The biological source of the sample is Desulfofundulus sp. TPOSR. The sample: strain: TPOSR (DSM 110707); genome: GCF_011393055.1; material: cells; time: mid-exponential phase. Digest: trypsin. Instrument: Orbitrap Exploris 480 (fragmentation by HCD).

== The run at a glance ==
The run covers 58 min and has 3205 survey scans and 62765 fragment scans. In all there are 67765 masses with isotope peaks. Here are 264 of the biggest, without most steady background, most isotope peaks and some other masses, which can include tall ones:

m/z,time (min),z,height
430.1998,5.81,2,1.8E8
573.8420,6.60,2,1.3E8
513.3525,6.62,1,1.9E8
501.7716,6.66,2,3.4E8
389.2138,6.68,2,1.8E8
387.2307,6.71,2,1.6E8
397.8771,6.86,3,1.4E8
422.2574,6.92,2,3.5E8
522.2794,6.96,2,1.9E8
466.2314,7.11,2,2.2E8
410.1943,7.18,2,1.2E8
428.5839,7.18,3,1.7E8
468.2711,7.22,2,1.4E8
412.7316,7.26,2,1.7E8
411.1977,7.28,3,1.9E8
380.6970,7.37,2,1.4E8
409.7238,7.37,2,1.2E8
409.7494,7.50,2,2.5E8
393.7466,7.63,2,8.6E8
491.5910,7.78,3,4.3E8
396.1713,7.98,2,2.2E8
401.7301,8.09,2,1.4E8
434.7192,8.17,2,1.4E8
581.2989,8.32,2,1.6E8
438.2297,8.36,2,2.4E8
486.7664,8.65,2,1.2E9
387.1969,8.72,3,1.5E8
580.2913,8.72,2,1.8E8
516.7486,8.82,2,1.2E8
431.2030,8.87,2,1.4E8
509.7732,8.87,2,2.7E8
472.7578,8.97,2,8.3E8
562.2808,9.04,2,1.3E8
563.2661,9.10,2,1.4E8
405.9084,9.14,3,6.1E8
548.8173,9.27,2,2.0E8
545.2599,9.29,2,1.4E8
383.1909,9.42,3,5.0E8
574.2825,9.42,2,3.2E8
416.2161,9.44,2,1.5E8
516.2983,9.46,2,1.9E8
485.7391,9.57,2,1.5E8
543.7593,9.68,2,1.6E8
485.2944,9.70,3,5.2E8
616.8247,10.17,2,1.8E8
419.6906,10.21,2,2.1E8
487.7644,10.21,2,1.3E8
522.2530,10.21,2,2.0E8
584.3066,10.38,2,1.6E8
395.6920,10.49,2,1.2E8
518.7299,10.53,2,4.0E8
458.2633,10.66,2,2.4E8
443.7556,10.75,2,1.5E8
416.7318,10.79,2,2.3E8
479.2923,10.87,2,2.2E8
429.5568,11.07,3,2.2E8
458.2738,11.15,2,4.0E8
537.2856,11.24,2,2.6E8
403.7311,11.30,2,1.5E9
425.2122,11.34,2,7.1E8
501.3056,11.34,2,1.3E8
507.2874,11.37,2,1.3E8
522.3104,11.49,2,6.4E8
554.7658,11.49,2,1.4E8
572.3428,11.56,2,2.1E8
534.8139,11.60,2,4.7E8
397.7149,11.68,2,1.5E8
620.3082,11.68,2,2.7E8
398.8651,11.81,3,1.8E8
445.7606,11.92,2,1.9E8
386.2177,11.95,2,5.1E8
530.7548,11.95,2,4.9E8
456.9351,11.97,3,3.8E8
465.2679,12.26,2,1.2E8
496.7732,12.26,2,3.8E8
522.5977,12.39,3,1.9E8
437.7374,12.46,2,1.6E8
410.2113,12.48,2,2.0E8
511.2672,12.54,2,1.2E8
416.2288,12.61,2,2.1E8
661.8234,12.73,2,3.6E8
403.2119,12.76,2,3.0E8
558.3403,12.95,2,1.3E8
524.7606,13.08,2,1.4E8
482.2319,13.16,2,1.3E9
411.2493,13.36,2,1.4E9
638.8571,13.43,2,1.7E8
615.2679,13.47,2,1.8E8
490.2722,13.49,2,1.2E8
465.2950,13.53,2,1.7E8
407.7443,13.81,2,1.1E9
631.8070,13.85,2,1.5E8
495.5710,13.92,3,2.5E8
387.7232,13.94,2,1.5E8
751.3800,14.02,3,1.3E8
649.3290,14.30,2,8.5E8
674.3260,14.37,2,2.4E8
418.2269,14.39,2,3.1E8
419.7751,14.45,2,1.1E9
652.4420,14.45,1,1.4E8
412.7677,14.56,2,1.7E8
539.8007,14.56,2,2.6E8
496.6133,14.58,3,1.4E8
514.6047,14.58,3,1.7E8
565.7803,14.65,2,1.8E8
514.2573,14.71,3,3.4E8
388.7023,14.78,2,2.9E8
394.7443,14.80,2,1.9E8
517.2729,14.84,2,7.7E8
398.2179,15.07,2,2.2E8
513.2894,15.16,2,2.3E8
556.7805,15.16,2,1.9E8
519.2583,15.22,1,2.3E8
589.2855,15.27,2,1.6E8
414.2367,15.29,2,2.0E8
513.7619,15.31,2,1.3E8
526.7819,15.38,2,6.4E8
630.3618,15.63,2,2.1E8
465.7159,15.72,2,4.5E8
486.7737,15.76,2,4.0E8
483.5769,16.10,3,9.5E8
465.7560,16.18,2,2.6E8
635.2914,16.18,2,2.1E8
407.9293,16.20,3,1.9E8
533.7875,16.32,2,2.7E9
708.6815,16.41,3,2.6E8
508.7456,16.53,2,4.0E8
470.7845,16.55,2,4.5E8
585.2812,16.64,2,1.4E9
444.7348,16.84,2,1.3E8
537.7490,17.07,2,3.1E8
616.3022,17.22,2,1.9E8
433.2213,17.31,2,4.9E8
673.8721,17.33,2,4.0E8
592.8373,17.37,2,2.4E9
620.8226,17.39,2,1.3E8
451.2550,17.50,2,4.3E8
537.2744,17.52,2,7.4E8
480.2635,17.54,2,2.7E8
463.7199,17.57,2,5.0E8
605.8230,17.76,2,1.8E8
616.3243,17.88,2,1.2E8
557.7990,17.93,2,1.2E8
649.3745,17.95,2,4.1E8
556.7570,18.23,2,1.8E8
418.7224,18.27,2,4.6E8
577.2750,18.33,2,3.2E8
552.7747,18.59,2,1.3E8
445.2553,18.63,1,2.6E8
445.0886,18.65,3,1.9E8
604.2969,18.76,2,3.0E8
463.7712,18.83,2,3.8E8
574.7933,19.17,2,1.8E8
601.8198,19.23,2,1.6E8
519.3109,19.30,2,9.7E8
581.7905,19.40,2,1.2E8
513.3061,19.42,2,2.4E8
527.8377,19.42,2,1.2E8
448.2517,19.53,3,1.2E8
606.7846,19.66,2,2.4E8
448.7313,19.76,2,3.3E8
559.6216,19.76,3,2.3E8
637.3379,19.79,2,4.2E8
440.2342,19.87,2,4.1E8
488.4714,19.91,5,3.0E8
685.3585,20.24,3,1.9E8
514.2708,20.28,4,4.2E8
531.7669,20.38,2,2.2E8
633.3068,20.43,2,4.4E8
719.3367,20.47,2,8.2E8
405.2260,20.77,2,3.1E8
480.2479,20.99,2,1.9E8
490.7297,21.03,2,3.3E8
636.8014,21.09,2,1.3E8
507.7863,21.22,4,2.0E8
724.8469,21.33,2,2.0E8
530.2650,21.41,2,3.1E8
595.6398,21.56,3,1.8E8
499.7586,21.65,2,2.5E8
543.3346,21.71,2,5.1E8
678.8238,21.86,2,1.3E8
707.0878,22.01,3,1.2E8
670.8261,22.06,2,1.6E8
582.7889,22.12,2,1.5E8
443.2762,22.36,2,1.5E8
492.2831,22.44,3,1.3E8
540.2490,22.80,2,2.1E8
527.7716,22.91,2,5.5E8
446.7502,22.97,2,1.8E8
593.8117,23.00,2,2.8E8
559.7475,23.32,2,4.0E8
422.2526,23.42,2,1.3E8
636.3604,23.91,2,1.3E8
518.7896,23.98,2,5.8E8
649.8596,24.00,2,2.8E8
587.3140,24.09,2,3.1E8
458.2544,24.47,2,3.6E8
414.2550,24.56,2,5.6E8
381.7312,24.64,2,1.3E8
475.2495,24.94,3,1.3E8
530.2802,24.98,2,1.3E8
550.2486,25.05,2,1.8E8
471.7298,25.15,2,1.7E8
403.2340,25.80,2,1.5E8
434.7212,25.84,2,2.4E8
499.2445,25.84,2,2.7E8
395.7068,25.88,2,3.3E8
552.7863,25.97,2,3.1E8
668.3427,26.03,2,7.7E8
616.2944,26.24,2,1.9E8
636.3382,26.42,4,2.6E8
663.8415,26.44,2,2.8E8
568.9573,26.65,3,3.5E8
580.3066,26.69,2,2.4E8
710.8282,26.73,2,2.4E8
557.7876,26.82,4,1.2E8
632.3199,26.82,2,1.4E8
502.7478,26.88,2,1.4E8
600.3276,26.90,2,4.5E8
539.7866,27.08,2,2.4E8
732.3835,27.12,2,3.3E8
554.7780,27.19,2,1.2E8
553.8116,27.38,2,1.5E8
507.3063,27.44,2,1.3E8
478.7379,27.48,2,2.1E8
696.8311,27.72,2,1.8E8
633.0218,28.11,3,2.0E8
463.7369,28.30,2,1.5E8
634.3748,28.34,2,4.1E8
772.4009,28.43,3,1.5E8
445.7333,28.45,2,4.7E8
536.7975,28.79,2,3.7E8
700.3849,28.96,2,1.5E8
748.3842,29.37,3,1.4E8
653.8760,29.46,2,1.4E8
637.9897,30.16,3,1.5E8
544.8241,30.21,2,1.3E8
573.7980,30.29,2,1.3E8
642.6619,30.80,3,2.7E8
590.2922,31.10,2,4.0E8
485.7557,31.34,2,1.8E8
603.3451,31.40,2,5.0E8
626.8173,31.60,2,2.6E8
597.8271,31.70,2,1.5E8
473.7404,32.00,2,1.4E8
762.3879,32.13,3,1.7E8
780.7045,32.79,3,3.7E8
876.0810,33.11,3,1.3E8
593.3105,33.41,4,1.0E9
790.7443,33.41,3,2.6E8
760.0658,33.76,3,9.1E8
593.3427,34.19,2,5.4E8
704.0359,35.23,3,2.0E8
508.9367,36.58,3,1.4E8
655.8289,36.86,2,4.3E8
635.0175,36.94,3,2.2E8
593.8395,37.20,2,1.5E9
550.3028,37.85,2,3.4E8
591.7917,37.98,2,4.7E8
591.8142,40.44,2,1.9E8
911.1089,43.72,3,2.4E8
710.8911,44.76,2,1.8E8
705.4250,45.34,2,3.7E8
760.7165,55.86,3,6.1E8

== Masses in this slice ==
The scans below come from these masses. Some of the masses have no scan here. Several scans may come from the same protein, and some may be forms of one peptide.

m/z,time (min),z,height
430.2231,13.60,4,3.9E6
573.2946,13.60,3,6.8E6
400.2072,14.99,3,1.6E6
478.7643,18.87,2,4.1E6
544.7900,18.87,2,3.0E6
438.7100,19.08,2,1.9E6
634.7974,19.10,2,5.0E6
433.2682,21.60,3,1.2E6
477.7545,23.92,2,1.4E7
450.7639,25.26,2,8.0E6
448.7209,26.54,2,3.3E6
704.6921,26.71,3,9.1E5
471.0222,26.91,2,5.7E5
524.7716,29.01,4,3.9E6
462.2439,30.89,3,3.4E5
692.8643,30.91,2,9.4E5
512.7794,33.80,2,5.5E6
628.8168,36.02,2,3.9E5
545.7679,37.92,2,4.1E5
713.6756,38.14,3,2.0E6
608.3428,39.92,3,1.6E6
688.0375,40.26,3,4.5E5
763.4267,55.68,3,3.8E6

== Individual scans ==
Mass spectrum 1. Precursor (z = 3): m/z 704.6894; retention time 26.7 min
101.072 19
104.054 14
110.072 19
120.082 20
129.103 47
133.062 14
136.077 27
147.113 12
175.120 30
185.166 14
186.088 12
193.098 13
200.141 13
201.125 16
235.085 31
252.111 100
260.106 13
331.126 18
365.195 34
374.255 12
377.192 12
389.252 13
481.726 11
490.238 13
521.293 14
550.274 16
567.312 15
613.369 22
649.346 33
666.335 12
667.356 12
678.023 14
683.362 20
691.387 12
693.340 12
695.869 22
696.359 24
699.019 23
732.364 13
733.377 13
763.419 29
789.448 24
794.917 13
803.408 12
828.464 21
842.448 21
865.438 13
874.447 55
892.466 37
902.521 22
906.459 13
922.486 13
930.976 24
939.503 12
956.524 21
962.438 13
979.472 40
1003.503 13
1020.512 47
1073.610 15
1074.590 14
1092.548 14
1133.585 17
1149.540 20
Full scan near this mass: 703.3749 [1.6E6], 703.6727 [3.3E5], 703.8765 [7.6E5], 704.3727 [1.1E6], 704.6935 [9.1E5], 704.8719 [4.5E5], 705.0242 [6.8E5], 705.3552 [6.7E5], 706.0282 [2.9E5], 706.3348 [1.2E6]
Possible identities:
#1 NHLGQVTNDLQEEIM(ox)KAR (99%)
Source protein: Chemotaxis protein CheA (SAMN02745219_02756, A0A1M6K131, Desulfofundulus thermosubterraneus)
Identified fragments: 252.111 (b2), 874.447 (y15 2+), 1020.512 (y8), 979.472 (b9), 892.466 (y7), 365.195 (b3), 649.346 (b6), 235.085 (b2-NH3), 175.120 (y1), 763.419 (y6), 930.976 (y16 2+), 699.019 (p-NH3 3+), 842.448 (y15-CH4SO 2+), 828.464 (y7-CH4SO), 956.524 (y8-CH4SO), 683.362 (p-CH4SO 3+), 110.072 (immonium H), 101.072 (immonium Q), 331.126 (int TND), 1133.585 (y9), 201.125 (int VT), 550.274 (b5), 567.312 (y9 2+), 104.054 (immonium M), 1092.548 (b10), 521.293 (y4), 922.486 (y16-NH3 2+), 490.238 (b9 2+), 200.141 (int KA), 865.438 (y15-H2O 2+), 732.364 (y12 2+), 1003.503 (y8-NH3), 733.377 (b7-NH3), 962.438 (b9-NH3), 374.255 (y3), 186.088 (int GQ), 666.335 (b12-H2O 2+), 481.726 (b9-NH3 2+)

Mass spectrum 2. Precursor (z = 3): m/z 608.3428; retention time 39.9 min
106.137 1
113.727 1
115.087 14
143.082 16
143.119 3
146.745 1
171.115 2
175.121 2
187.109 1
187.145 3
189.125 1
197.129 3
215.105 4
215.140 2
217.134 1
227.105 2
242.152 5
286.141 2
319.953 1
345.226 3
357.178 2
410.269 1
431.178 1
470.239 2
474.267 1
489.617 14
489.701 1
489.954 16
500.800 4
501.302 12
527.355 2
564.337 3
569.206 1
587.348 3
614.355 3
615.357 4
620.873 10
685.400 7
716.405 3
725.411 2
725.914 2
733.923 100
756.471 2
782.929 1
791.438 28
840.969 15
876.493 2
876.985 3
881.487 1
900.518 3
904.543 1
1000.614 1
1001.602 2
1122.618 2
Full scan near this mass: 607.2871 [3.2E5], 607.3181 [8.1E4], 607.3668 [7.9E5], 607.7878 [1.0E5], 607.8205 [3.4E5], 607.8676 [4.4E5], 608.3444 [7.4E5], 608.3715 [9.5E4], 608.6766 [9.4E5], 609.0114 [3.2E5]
Possible identities:
#1 AAVDPEIARAIELELGR (99%)
Source protein: Serine hydroxymethyltransferase (glyA, A0A1M6HMU9, Desulfofundulus thermosubterraneus)
Identified fragments: 733.923 (y13 2+), 791.438 (y14 2+), 143.082 (b2), 840.969 (y15 2+), 115.087 (a2), 620.873 (y11 2+), 685.400 (y12 2+), 242.152 (b3), 215.105 (int VD), 345.226 (y3), 716.405 (y6), 143.119 (int AV-CO), 564.337 (y10 2+), 900.518 (y8), 587.348 (y5), 876.493 (y16 2+), 725.914 (y13-NH3 2+ iso1), 227.105 (int PE), 357.178 (b4), 175.121 (y1), 725.411 (y13-NH3 2+), 171.115 (int AV), 286.141 (int AVD), 474.267 (y4), 782.929 (y14-NH3 2+), 187.109 (int VD-CO)

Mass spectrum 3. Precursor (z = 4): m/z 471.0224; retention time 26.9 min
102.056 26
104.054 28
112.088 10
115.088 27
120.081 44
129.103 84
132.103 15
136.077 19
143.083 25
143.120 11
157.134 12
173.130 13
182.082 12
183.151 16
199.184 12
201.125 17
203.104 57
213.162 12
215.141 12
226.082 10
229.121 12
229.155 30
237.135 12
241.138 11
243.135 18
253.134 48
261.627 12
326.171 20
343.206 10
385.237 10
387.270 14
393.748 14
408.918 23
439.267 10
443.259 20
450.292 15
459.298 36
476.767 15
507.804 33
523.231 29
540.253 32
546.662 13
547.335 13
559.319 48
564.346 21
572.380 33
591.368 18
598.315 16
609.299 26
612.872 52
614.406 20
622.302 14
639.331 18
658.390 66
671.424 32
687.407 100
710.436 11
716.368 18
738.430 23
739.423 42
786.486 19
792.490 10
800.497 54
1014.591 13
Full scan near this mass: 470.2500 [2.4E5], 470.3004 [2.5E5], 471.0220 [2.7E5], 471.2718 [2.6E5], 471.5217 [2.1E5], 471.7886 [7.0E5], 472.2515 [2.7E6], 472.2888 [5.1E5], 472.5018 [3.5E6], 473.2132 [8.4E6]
Possible identities:
#1 KFWPADVHLVGKDIVR with an M+1 precursor (50%)
Source protein: Methionine--tRNA ligase (metG, A0A1M6HVC8, Desulfofundulus thermosubterraneus), if the peptide is right
Identified fragments: 687.407 (y6), 120.081 (immonium F), 786.486 (y7), 243.135 (y4-NH3 2+), 450.292 (y8 2+), 387.270 (y3), 393.748 (y7 2+), 112.088 (immonium R-NH3), 385.237 (y7-NH3 2+)

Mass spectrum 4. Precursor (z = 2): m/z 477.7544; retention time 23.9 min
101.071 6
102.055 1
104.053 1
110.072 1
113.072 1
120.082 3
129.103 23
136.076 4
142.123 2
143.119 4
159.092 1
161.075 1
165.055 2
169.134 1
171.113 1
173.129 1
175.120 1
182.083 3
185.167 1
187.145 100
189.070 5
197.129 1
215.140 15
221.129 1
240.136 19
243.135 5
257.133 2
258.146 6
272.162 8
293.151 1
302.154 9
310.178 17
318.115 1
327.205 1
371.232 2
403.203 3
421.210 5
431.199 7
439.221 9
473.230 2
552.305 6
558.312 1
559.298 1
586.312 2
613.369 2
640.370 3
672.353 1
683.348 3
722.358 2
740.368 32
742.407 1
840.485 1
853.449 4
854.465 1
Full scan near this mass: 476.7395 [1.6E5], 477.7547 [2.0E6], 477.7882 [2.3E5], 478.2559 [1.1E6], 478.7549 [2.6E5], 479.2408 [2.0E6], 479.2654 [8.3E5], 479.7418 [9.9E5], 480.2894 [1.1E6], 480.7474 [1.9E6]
Possible identities:
#1 TLGMIEKY (99%)
Source protein: Methionine--tRNA ligase (metG, A0A1M6HVC8, Desulfofundulus thermosubterraneus)
Identified fragments: 187.145 (a2), 740.368 (y6), 240.136 (int EK-H2O), 310.178 (y2), 215.140 (b2), 439.221 (y3), 302.154 (int LGM), 272.162 (b3), 431.199 (int GMIE), 552.305 (y4), 258.146 (int EK), 243.135 (int IE), 189.070 (int GM), 421.210 (y3-H2O), 136.076 (immonium Y), 143.119 (int LG-CO), 853.449 (y7), 403.203 (b4), 182.083 (y1), 683.348 (y5), 371.232 (int IEK), 722.358 (y6-H2O), 171.113 (int LG), 197.129 (b2-H2O), 161.075 (int GM-CO), 104.053 (immonium M), 293.151 (y2-NH3), 102.055 (immonium E)

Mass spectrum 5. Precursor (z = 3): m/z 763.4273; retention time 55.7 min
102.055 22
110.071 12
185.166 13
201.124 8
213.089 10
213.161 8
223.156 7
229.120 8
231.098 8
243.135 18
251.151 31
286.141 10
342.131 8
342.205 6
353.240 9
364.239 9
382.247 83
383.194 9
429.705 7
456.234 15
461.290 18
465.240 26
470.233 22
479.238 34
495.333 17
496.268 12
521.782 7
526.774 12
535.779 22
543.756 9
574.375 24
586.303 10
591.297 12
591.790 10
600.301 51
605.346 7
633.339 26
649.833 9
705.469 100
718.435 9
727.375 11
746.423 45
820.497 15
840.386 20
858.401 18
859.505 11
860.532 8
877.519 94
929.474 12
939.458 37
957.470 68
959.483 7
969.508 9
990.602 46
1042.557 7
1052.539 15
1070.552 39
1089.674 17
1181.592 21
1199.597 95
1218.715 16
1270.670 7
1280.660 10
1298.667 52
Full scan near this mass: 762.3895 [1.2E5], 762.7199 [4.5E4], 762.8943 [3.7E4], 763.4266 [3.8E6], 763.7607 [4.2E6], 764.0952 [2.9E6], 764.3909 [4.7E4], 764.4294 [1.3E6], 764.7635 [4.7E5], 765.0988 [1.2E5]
Possible identities:
#1 ETELDRNVIEVIGDPLIHLL (99%)
Source protein: Chemotaxis protein CheA (SAMN02745219_02756, A0A1M6K131, Desulfofundulus thermosubterraneus)
Identified fragments: 705.469 (y6), 1199.597 (b10), 877.519 (y8), 382.247 (y3), 957.470 (b8), 1298.667 (b11), 600.301 (b10 2+), 990.602 (y9), 1070.552 (b9), 939.458 (b8-H2O), 479.238 (b8 2+), 251.151 (int IH), 574.375 (int PLIHL), 102.055 (a1), 535.779 (b9 2+), 470.233 (b8-H2O 2+), 1181.592 (b10-H2O), 840.386 (b7-H2O), 461.290 (int PLIH), 243.135 (int EL), 858.401 (b7), 1089.674 (y10), 495.333 (y4), 1218.715 (y11), 820.497 (y7), 1052.539 (b9-H2O), 185.166 (int VI-CO), 110.071 (immonium H), 526.774 (b9-H2O 2+), 591.297 (b10-H2O 2+), 929.474 (a8), 859.505 (y8-H2O), 286.141 (int IGD), 1280.660 (b11-H2O), 213.089 (b2-H2O), 591.790 (b10-NH3 2+), 649.833 (b11 2+), 383.194 (int IGDP), 353.240 (y6 2+), 364.239 (y3-H2O), 201.124 (int LD-CO), 229.120 (int LD), 231.098 (b2), 213.161 (int VI), 342.131 (b3-H2O), 429.705 (b7 2+), 1270.670 (a11), 223.156 (int IH-CO), 1042.557 (a9), 342.205 (int VIE)

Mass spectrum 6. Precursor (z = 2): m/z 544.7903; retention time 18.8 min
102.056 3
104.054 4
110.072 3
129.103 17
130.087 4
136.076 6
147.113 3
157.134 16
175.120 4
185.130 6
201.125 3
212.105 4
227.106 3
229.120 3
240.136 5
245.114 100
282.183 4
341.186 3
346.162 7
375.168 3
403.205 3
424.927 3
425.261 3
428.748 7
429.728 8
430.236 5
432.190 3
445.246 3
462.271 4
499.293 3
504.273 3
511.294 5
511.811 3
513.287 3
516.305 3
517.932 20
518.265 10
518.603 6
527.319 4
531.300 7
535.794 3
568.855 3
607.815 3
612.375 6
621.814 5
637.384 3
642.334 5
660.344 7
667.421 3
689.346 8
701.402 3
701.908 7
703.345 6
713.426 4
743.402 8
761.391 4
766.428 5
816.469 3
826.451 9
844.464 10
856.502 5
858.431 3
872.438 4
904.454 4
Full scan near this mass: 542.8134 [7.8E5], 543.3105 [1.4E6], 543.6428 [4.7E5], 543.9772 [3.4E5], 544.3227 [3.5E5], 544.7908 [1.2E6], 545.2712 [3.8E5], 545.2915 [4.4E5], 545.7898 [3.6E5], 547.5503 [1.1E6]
Possible identities:
#1 AIEKGLMTPE (98%)
Source protein: Chemotaxis protein CheA (SAMN02745219_02756, A0A1M6K131, Desulfofundulus thermosubterraneus)
Identified fragments: 245.114 (y2), 157.134 (a2), 844.464 (b8), 826.451 (b8-H2O), 346.162 (y3), 612.375 (b6), 185.130 (b2), 904.454 (y8), 104.054 (immonium M), 227.106 (y2-H2O), 499.293 (b5), 403.205 (int GLMT), 102.056 (immonium E), 816.469 (a8)

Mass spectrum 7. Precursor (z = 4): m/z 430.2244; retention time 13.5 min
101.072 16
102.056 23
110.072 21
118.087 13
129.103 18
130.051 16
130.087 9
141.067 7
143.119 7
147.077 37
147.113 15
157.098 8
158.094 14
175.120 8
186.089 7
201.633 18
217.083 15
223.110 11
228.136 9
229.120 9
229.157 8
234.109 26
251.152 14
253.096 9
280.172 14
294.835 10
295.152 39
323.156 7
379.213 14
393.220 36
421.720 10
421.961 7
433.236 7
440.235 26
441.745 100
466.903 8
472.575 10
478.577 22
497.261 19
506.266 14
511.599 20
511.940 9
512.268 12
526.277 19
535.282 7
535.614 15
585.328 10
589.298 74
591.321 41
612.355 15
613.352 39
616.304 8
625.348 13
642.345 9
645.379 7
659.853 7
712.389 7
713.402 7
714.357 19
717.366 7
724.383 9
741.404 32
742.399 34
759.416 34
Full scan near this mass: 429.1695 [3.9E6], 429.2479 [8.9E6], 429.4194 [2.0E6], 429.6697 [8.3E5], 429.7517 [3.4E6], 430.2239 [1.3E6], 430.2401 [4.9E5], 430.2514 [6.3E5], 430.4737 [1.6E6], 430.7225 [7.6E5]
Possible identities:
#1 NAVDHGIEPPEERVR (99%)
Source protein: Chemotaxis protein CheA (SAMN02745219_02756, A0A1M6K131, Desulfofundulus thermosubterraneus)
Identified fragments: 441.745 (y7 2+), 591.321 (y10 2+), 393.220 (y6 2+), 440.235 (y11 3+), 102.056 (immonium E), 478.577 (y12 3+), 110.072 (immonium H), 511.599 (y13 3+), 497.261 (y8-H2O 2+), 158.094 (a2), 506.266 (y8 2+), 280.172 (y4 2+), 294.835 (y7 3+), 175.120 (y1), 659.853 (y11 2+), 535.282 (y14 3+), 433.236 (y7-NH3 2+), 717.366 (y12 2+), 186.089 (b2)

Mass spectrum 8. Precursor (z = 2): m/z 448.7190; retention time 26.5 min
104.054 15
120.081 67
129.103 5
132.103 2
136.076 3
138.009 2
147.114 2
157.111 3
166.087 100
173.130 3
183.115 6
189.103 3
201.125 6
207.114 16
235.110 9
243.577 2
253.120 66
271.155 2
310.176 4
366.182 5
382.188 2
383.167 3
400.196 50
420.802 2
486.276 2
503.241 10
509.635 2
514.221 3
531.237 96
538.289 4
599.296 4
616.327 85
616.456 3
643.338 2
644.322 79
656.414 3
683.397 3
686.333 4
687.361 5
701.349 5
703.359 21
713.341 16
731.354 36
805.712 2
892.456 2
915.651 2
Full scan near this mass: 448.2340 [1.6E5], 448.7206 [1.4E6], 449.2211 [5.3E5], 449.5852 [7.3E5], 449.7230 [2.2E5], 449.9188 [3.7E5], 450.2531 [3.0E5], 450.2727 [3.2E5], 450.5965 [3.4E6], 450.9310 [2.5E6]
Possible identities:
#1 RNEMISF (98%)
Source protein: Methionine--tRNA ligase (metG, A0A1M6HVC8, Desulfofundulus thermosubterraneus)
Identified fragments: 166.087 (y1), 531.237 (b4), 616.327 (a5), 644.322 (b5), 120.081 (immonium F), 253.120 (y2), 400.196 (b3), 731.354 (b6), 703.359 (a6), 713.341 (b6-H2O), 104.054 (immonium M), 503.241 (a4), 235.110 (y2-H2O), 201.125 (int IS), 183.115 (int IS-H2O), 366.182 (b6 2+), 173.130 (int IS-CO), 383.167 (b3-NH3), 382.188 (b3-H2O), 271.155 (b2)

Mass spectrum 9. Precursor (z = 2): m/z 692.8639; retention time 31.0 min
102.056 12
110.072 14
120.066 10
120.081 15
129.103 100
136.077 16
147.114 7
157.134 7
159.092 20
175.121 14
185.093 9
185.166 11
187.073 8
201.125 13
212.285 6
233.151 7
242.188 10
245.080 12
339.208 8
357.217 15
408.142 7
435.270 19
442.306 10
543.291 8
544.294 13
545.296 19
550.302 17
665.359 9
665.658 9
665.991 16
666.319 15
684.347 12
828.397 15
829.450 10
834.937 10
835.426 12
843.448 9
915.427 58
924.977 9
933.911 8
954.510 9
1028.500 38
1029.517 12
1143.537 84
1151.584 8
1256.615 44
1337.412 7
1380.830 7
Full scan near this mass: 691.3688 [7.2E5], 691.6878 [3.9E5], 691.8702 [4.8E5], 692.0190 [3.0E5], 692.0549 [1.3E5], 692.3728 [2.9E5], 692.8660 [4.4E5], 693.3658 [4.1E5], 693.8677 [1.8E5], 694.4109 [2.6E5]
Possible identities:
#1 KLDISYDDFIR (99%)
Source protein: Methionine--tRNA ligase (metG, A0A1M6HVC8, Desulfofundulus thermosubterraneus)
Identified fragments: 1143.537 (y9), 915.427 (y7), 1256.615 (y10), 1028.500 (y8), 435.270 (y3), 550.302 (y4), 136.077 (immonium Y), 828.397 (y6), 357.217 (b3), 120.081 (immonium F), 175.121 (y1), 201.125 (int IS), 835.426 (b7), 684.347 (p-NH3 2+), 242.188 (b2), 339.208 (b3-H2O)

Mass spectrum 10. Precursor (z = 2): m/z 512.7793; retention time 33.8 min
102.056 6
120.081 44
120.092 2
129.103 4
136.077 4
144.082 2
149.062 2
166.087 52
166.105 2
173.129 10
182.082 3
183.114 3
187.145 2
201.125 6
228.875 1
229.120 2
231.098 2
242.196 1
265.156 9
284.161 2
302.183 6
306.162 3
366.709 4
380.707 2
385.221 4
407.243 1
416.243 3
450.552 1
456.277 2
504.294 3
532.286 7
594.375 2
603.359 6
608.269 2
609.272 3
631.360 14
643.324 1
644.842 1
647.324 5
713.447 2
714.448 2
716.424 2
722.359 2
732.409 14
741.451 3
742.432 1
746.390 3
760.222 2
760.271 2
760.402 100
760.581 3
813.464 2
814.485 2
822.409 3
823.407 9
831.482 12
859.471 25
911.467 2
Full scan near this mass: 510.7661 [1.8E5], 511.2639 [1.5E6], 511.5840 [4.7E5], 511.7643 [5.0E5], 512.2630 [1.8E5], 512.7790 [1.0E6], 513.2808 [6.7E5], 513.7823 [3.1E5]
Possible identities:
#1 LDRFVEVF (99%)
Source protein: Chemotaxis protein CheA (SAMN02745219_02756, A0A1M6K131, Desulfofundulus thermosubterraneus)
Identified fragments: 760.402 (b6), 166.087 (y1), 120.081 (immonium F), 859.471 (b7), 631.360 (b5), 732.409 (a6), 831.482 (a7), 265.156 (y2), 532.286 (b4), 102.056 (immonium E), 201.125 (a2), 385.221 (b3), 504.294 (a4), 229.120 (b2), 380.707 (b6 2+), 911.467 (y7)

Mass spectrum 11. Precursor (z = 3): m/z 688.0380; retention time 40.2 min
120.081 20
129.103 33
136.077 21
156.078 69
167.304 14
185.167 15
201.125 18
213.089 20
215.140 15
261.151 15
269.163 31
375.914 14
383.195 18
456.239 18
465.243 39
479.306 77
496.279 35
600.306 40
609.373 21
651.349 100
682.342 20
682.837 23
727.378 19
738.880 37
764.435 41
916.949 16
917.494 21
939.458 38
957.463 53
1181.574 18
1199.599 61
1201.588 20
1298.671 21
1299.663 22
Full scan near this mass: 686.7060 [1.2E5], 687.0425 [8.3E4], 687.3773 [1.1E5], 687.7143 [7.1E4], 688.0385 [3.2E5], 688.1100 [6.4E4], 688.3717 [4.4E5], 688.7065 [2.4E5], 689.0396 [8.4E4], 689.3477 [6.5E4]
Relative to scan 5, the neutral mass is about 226.17 Da lighter. Recurring here: that scan's b8, b10, b10 2+ and b11. Shifted by that mass: that scan's y3 to 156.078 (y1 here), y4 to 269.163 (y2 here), y6 to 479.306 (y4 here), y8 to 651.349 (y6 here), y9 to 764.435 (y7 here).
Possible identities:
#1 ETELDRNVIEVIGDPLIH (90%)
Source protein: Chemotaxis protein CheA (SAMN02745219_02756, A0A1M6K131, Desulfofundulus thermosubterraneus)
Identified fragments: 651.349 (y6), 479.306 (y4), 156.078 (y1), 1199.599 (b10), 957.463 (b8), 764.435 (y7), 600.306 (b10 2+), 939.458 (b8-H2O), 269.163 (y2), 1299.663 (b11 iso1), 1298.671 (b11), 213.089 (b2-H2O), 383.195 (int IGDP), 1181.574 (b10-H2O)

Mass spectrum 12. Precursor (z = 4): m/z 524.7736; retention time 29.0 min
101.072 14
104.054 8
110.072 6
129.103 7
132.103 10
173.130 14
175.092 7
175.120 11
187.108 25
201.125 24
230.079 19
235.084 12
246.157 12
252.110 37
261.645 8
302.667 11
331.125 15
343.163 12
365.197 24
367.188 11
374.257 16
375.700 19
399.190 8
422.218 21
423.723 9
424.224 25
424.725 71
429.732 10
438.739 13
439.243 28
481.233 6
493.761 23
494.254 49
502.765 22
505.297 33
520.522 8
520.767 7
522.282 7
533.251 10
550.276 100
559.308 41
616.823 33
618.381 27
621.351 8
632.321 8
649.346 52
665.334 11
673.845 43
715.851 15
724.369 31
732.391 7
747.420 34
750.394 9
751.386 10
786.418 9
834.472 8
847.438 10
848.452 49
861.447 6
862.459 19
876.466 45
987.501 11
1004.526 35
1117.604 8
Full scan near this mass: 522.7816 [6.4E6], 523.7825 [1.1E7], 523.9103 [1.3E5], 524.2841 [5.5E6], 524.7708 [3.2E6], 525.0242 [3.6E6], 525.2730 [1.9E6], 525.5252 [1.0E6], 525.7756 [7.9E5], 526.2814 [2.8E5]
Relative to scan 1, this peptide measures about 15.98 Da lighter. The peaks in common include scan 1's b2, b3, b5, b6, y1 and y3. Shifted by that mass, divided by the ion's charge: scan 1's y7 to 876.466, y8 to 1004.526, y9 to 1117.604, y9 2+ to 559.308, y12 2+ to 724.369.
Possible identities:
#1 NHLGQVTNDLQEEIMKAR (99%)
Source protein: Chemotaxis protein CheA (SAMN02745219_02756, A0A1M6K131, Desulfofundulus thermosubterraneus)
Identified fragments: 550.276 (b5), 649.346 (b6), 494.254 (y8-NH3 2+), 876.466 (y7), 673.845 (y11 2+), 559.308 (y9 2+), 252.110 (b2), 1004.526 (y8), 747.420 (y6), 505.297 (y4), 616.823 (y10 2+), 724.369 (y12 2+), 618.381 (y5), 365.197 (b3), 201.125 (int VT), 493.761 (y8-H2O 2+), 502.765 (y8 2+), 422.218 (b4), 230.079 (int ND), 375.700 (b7 2+), 374.257 (y3), 331.125 (int TND), 715.851 (y12-NH3 2+), 173.130 (int VT-CO), 101.072 (immonium Q), 438.739 (y7 2+), 343.163 (int NDL), 246.157 (y2), 235.084 (b2-NH3), 175.120 (y1), 367.188 (b7-NH3 2+), 987.501 (y8-NH3), 665.334 (y11-NH3 2+), 533.251 (b5-NH3), 429.732 (y7-H2O 2+), 750.394 (b7), 423.723 (b8-H2O 2+), 632.321 (b6-NH3), 104.054 (immonium M), 1117.604 (y9), 520.522 (p-NH3 4+), 621.351 (a6), 522.282 (a5), 732.391 (b7-H2O), 110.072 (immonium H), 481.233 (b9-H2O 2+)

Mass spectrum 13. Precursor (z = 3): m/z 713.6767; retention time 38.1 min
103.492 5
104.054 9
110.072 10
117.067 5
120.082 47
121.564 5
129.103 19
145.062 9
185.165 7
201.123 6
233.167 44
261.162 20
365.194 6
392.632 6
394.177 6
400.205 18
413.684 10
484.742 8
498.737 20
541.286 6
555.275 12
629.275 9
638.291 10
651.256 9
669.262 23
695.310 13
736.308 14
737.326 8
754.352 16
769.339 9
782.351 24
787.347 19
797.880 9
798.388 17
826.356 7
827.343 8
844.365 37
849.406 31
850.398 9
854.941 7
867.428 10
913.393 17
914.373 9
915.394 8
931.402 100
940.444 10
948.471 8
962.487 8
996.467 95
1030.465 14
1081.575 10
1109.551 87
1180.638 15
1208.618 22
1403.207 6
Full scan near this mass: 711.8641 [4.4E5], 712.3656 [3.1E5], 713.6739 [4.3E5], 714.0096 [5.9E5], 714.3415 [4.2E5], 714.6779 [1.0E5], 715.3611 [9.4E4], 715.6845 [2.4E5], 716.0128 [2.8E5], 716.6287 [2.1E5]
Possible identities:
#1 FLMDRGFELVSGGTDNHLM (99%)
Source protein: Serine hydroxymethyltransferase (glyA, A0A1M6HMU9, Desulfofundulus thermosubterraneus)
Identified fragments: 931.402 (y9), 996.467 (b8), 1109.551 (b9), 120.082 (immonium F), 233.167 (a2), 844.365 (y8), 849.406 (b7-H2O), 1208.618 (b10), 261.162 (b2), 498.737 (b8 2+), 787.347 (y7), 400.205 (y3), 913.393 (y9-H2O), 1030.465 (y10), 555.275 (b9 2+), 867.428 (b7), 110.072 (immonium H), 413.684 (y8-H2O 2+), 914.373 (y9-NH3), 629.275 (y5), 145.062 (int SG), 104.054 (immonium M), 769.339 (y7-H2O), 850.398 (b7-NH3), 827.343 (y8-NH3), 826.356 (y8-H2O), 394.177 (y7 2+), 365.194 (int NHL), 117.067 (int SG-CO)

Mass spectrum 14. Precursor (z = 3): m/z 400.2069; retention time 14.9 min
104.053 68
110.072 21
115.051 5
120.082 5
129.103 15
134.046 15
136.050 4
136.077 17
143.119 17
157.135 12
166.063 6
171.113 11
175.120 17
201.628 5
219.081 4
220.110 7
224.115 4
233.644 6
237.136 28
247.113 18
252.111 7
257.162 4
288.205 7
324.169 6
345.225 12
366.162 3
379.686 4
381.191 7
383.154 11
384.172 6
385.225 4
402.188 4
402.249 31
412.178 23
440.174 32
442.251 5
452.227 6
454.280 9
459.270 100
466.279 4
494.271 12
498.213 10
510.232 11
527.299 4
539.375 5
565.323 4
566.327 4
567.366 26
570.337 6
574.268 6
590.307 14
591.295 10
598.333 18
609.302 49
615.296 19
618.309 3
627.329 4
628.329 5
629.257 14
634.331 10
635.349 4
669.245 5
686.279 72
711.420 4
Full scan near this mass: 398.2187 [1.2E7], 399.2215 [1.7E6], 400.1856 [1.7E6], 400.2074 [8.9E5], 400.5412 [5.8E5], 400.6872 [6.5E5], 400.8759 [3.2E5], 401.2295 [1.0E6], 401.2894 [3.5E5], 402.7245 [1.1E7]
Possible identities:
#1 VHSGIDMGGGIR (75%)
Identified fragments: 459.270 (y5), 104.053 (immonium M), 609.302 (b6), 402.249 (y4), 237.136 (b2), 110.072 (immonium H), 143.119 (int GI-CO), 175.120 (y1), 590.307 (y6), 494.271 (b5), 345.225 (y3), 171.113 (int GI), 591.295 (b6-H2O), 381.191 (b4), 288.205 (y2), 324.169 (b3), 115.051 (int GG), 201.628 (y4 2+), 466.279 (a5), 385.225 (y4-NH3)

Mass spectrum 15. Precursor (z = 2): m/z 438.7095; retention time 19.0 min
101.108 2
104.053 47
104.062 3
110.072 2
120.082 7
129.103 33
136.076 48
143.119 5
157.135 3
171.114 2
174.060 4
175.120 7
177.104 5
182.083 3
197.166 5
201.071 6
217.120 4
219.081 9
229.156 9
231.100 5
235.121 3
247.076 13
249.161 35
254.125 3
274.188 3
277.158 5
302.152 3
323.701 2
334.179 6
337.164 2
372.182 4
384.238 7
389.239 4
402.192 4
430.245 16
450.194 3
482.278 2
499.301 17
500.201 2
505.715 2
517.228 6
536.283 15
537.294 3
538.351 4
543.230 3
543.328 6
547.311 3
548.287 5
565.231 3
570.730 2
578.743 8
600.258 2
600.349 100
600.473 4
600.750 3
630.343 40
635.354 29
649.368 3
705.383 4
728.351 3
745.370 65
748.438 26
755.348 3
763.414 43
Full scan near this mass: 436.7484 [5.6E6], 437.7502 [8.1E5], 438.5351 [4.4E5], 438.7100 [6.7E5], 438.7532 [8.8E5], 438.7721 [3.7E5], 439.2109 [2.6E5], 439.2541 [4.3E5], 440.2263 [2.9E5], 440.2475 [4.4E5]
Possible identities:
#1 MDMNRPL (90%)
Source protein: Serine hydroxymethyltransferase (glyA, A0A1M6HMU9, Desulfofundulus thermosubterraneus)
Identified fragments: 745.370 (y6), 104.053 (immonium M), 630.343 (y5), 499.301 (y4), 247.076 (b2), 229.156 (y2), 219.081 (a2), 402.192 (int MNR), 728.351 (y6-NH3), 482.278 (y4-NH3)

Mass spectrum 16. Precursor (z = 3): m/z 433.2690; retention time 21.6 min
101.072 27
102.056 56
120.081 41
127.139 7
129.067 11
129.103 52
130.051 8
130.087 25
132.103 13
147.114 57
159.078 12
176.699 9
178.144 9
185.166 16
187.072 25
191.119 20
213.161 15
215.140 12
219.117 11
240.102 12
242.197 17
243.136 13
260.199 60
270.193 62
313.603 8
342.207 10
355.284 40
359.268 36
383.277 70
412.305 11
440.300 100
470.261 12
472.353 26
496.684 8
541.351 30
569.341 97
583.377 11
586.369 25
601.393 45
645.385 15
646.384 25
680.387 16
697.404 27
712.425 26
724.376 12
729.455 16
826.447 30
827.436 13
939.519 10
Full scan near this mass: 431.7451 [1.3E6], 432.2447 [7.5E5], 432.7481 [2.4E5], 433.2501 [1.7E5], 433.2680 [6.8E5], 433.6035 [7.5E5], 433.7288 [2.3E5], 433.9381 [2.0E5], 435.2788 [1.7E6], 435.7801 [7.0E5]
Possible identities:
#1 RLIGEQEIVIK (99%)
Source protein: Chemotaxis protein CheA (SAMN02745219_02756, A0A1M6K131, Desulfofundulus thermosubterraneus)
Identified fragments: 440.300 (b4), 569.341 (b5), 383.277 (b3), 270.193 (b2), 260.199 (y2), 147.114 (y1), 102.056 (immonium E), 129.103 (y1-H2O), 601.393 (y5), 355.284 (a3), 359.268 (y3), 826.447 (b7), 541.351 (a5), 101.072 (immonium Q), 697.404 (b6), 472.353 (y4), 712.425 (y6-NH3), 187.072 (int GE), 130.087 (y1-NH3), 242.197 (a2), 680.387 (b6-NH3), 729.455 (y6), 185.166 (int IV-CO), 213.161 (int IV), 243.136 (int EI), 215.140 (int EI-CO), 470.261 (b8 2+), 159.078 (int GE-CO), 412.305 (a4), 583.377 (y5-H2O), 342.207 (int EIV), 939.519 (b8)

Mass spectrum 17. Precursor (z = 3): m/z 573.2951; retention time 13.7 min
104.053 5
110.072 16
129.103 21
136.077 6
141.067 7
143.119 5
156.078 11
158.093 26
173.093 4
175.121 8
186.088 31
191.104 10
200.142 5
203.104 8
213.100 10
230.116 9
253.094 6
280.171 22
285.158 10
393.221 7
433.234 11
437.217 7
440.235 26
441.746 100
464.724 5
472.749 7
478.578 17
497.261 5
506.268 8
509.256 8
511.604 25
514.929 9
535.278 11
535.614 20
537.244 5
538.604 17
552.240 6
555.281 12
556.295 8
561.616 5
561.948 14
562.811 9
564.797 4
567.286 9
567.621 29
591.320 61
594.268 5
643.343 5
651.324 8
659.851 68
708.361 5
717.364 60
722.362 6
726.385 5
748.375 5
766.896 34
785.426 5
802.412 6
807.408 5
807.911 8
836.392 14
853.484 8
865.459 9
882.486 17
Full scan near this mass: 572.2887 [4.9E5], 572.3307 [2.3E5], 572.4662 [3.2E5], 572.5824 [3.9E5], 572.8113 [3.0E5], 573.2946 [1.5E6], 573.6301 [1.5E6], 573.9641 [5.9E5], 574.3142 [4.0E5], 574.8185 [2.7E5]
Same neutral mass as scan 7, at another charge and at about the same time. Shared peaks include scan 7's y7 2+, y8 2+, y10 2+, y11 2+, y12 2+, y12 3+, y13 3+ and y14 3+.
Possible identities:
#1 NAVDHGIEPPEERVR (99%)
Source protein: Chemotaxis protein CheA (SAMN02745219_02756, A0A1M6K131, Desulfofundulus thermosubterraneus)
Identified fragments: 441.746 (y7 2+), 659.851 (y11 2+), 591.320 (y10 2+), 717.364 (y12 2+), 766.896 (y13 2+), 186.088 (b2), 567.621 (p-NH3 3+), 158.093 (a2), 511.604 (y13 3+), 280.171 (y4 2+), 535.614 (y14 3+ iso1), 478.578 (y12 3+), 882.486 (y7), 110.072 (immonium H), 836.392 (b8), 433.234 (y7-NH3 2+), 535.278 (y14 3+), 285.158 (b3), 562.811 (y9 2+), 567.286 (p-H2O 3+), 865.459 (y7-NH3), 175.121 (y1), 506.268 (y8 2+), 393.221 (y6 2+), 437.217 (int HGIE), 253.094 (int DH), 802.412 (y14 2+), 497.261 (y8-H2O 2+), 708.361 (y12-H2O 2+), 537.244 (b5), 594.268 (b6), 785.426 (y6)

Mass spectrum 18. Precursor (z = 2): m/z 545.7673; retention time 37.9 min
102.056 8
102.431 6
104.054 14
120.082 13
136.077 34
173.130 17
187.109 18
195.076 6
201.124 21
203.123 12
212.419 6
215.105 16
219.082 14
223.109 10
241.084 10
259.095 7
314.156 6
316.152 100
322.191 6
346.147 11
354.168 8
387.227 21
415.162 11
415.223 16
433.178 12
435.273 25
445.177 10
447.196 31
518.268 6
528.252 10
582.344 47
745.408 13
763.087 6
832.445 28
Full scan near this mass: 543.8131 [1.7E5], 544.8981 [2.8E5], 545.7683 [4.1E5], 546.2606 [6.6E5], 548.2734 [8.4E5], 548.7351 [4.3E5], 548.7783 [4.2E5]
Possible identities:
#1 EESYFFRL (99%)
Source protein: Methionine--tRNA ligase (metG, A0A1M6HVC8, Desulfofundulus thermosubterraneus)
Identified fragments: 582.344 (y4), 136.077 (immonium Y), 832.445 (y6), 435.273 (y3), 745.408 (y5), 120.082 (immonium F), 241.084 (b2-H2O), 102.056 (a1), 259.095 (b2)

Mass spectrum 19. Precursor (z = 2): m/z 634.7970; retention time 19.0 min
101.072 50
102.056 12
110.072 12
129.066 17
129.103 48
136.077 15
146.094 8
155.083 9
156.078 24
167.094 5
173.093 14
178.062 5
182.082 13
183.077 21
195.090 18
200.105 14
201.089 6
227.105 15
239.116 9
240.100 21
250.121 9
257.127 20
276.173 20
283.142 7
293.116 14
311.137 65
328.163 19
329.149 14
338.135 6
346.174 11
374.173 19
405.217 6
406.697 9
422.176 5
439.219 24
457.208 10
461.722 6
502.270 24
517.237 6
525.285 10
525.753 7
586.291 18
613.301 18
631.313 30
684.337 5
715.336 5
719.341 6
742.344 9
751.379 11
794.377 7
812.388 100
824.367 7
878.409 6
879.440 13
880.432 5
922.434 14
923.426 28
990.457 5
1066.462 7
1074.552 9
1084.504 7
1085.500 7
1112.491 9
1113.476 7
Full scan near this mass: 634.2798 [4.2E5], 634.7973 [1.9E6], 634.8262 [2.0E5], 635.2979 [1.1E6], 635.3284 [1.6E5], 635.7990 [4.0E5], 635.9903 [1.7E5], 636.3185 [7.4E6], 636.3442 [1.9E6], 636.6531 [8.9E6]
Possible identities:
#1 EAQQPEFKEY (99%)
Source protein: Serine hydroxymethyltransferase (glyA, A0A1M6HMU9, Desulfofundulus thermosubterraneus)
Identified fragments: 812.388 (y6), 311.137 (b3-H2O), 101.072 (immonium Q), 631.313 (int PEFKE), 923.426 (y7-NH3), 439.219 (y3), 502.270 (int PEFK), 183.077 (b2-H2O), 276.173 (int FK), 257.127 (int QQ), 374.173 (int PEF), 328.163 (int AQQ), 586.291 (y4), 136.077 (immonium Y), 227.105 (int PE), 293.116 (y2-H2O), 200.105 (int AQ), 329.149 (b3), 922.434 (y7-H2O), 173.093 (a2), 182.082 (y1), 102.056 (a1), 457.208 (b4), 406.697 (y6 2+), 525.753 (y8-H2O 2+), 794.377 (y6-H2O), 201.089 (b2), 405.217 (int EFK), 461.722 (y7-H2O 2+), 715.336 (y5)

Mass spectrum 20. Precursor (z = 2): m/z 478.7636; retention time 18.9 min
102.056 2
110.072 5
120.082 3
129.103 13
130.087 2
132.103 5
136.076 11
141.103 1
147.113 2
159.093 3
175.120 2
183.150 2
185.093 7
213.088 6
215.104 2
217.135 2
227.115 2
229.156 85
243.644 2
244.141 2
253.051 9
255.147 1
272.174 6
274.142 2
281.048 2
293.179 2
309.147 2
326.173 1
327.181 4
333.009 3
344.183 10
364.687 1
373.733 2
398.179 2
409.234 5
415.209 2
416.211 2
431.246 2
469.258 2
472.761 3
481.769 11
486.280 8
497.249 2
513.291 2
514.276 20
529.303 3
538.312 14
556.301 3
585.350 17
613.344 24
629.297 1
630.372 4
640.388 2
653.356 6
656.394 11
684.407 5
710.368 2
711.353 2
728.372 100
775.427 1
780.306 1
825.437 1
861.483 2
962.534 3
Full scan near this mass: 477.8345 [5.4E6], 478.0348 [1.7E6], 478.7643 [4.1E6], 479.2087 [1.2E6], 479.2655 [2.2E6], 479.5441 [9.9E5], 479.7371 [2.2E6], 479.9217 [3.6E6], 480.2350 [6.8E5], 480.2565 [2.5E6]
Possible identities:
#1 SRGNVVDPL (99%)
Source protein: a variant or close relative of Methionine--tRNA ligase (metG, A0A1M6HVC8, Desulfofundulus thermosubterraneus)
Identified fragments: 728.372 (b7), 229.156 (y2), 613.344 (b6), 514.276 (b5), 585.350 (a6), 344.183 (y3), 486.280 (a5), 185.093 (int DP-CO), 213.088 (int DP), 132.103 (y1), 215.104 (int VD), 227.115 (b2-NH3), 711.353 (b7-NH3), 244.141 (b2), 497.249 (b5-NH3), 415.209 (b4), 710.368 (b7-H2O), 398.179 (b4-NH3), 326.173 (y3-H2O), 364.687 (b7 2+)

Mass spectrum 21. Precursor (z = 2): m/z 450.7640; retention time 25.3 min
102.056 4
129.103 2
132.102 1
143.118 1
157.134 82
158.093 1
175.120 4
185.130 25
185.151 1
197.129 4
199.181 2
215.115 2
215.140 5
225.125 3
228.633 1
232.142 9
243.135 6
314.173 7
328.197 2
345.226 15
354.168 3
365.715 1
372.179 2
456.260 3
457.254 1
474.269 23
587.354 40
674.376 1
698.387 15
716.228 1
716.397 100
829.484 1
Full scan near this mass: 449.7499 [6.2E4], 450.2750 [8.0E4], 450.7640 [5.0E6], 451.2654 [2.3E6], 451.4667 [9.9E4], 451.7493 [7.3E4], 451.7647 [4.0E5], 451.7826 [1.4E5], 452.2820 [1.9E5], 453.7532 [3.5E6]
Against scan 2, this peptide measures about 922.49 Da lighter. The peaks in common include scan 2's y1, y3, y4, y5 and y6.
Possible identities:
#1 AIELELGR (99%)
Source protein: Serine hydroxymethyltransferase (glyA, A0A1M6HMU9, Desulfofundulus thermosubterraneus)
Identified fragments: 716.397 (y6), 157.134 (a2), 587.354 (y5), 185.130 (b2), 474.269 (y4), 345.226 (y3), 698.387 (y6-H2O), 232.142 (y2), 314.173 (b3), 243.135 (int IE), 215.140 (int IE-CO), 102.056 (immonium E), 175.120 (y1), 456.260 (y4-H2O), 354.168 (int ELE-H2O), 225.125 (int IE-H2O), 328.197 (y3-NH3), 215.115 (y2-NH3), 372.179 (int ELE), 158.093 (y1-NH3), 228.633 (y4-H2O 2+), 829.484 (y7)

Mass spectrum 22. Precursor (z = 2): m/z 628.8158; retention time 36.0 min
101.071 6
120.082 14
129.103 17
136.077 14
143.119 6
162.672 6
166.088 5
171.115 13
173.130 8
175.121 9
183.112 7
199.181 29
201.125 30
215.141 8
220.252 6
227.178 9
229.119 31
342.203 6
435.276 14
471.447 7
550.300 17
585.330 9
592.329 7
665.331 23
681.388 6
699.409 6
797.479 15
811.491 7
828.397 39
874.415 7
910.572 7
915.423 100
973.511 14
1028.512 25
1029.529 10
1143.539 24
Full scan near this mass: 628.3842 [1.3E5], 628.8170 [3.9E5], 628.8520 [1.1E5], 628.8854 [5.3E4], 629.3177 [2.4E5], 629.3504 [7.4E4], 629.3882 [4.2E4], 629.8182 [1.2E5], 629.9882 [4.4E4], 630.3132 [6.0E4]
Compared with scan 9, the neutral mass is about 128.10 Da lighter. The peaks in common include scan 9's y1, y3, y4, y6, y7, y8 and y9. Shifted by that mass: scan 9's b3 to 229.119 (b2 here).
Possible identities:
#1 LDISYDDFIR (99%)
Source protein: Methionine--tRNA ligase (metG, A0A1M6HVC8, Desulfofundulus thermosubterraneus)
Identified fragments: 915.423 (y7), 828.397 (y6), 229.119 (b2), 201.125 (a2), 1028.512 (y8), 1143.539 (y9), 665.331 (y5), 550.300 (y4), 120.082 (immonium F), 435.276 (y3), 136.077 (immonium Y), 175.121 (y1), 342.203 (b3)

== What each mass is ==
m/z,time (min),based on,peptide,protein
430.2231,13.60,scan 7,NAVDHGIEPPEERVR,Chemotaxis protein CheA (A0A1M6K131)
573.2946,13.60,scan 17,NAVDHGIEPPEERVR,Chemotaxis protein CheA (A0A1M6K131)
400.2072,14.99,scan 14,VHSGIDMGGGIR (uncertain),-
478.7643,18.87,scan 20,SRGNVVDPL,a variant or close relative of metG
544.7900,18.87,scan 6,AIEKGLMTPE,Chemotaxis protein CheA (A0A1M6K131)
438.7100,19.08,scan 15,MDMNRPL,glyA
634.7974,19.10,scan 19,EAQQPEFKEY,glyA
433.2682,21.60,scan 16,RLIGEQEIVIK,Chemotaxis protein CheA (A0A1M6K131)
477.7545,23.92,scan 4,TLGMIEKY,metG
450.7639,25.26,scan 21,AIELELGR,glyA
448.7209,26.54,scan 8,RNEMISF,metG
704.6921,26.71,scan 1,NHLGQVTNDLQEEIM(ox)KAR,Chemotaxis protein CheA (A0A1M6K131)
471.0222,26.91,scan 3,KFWPADVHLVGKDIVR with an M+1 precursor (uncertain),"metG, if the peptide is right"
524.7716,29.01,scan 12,NHLGQVTNDLQEEIMKAR,Chemotaxis protein CheA (A0A1M6K131)
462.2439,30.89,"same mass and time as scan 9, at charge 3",KLDISYDDFIR,metG
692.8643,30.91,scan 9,KLDISYDDFIR,metG
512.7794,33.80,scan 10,LDRFVEVF,Chemotaxis protein CheA (A0A1M6K131)
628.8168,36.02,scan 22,LDISYDDFIR,metG
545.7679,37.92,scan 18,EESYFFRL,metG
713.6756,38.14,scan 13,FLMDRGFELVSGGTDNHLM,glyA
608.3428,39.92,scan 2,AAVDPEIARAIELELGR,glyA
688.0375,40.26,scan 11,ETELDRNVIEVIGDPLIH,Chemotaxis protein CheA (A0A1M6K131)
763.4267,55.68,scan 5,ETELDRNVIEVIGDPLIHLL,Chemotaxis protein CheA (A0A1M6K131)

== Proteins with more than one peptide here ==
- Scans 1, 5, 6, 7, 10, 11, 12, 16 and 17: 7 peptides of Chemotaxis protein CheA (SAMN02745219_02756, A0A1M6K131, Desulfofundulus thermosubterraneus). These scans cover residues 352-359, 377-394, 428-447, 449-463, 503-512 and 667-677 of its 726 residues.
- Scans 2, 13, 15, 19 and 21: 5 peptides of Serine hydroxymethyltransferase (glyA, A0A1M6HMU9, Desulfofundulus thermosubterraneus). These scans cover residues 1-24, 275-284 and 298-316 of its 413 residues.
- Scans 4, 8, 9, 18, 20 and 22: 6 peptides of Methionine--tRNA ligase (metG, A0A1M6HVC8, Desulfofundulus thermosubterraneus) or of its close relatives. Scan 3 may belong here too.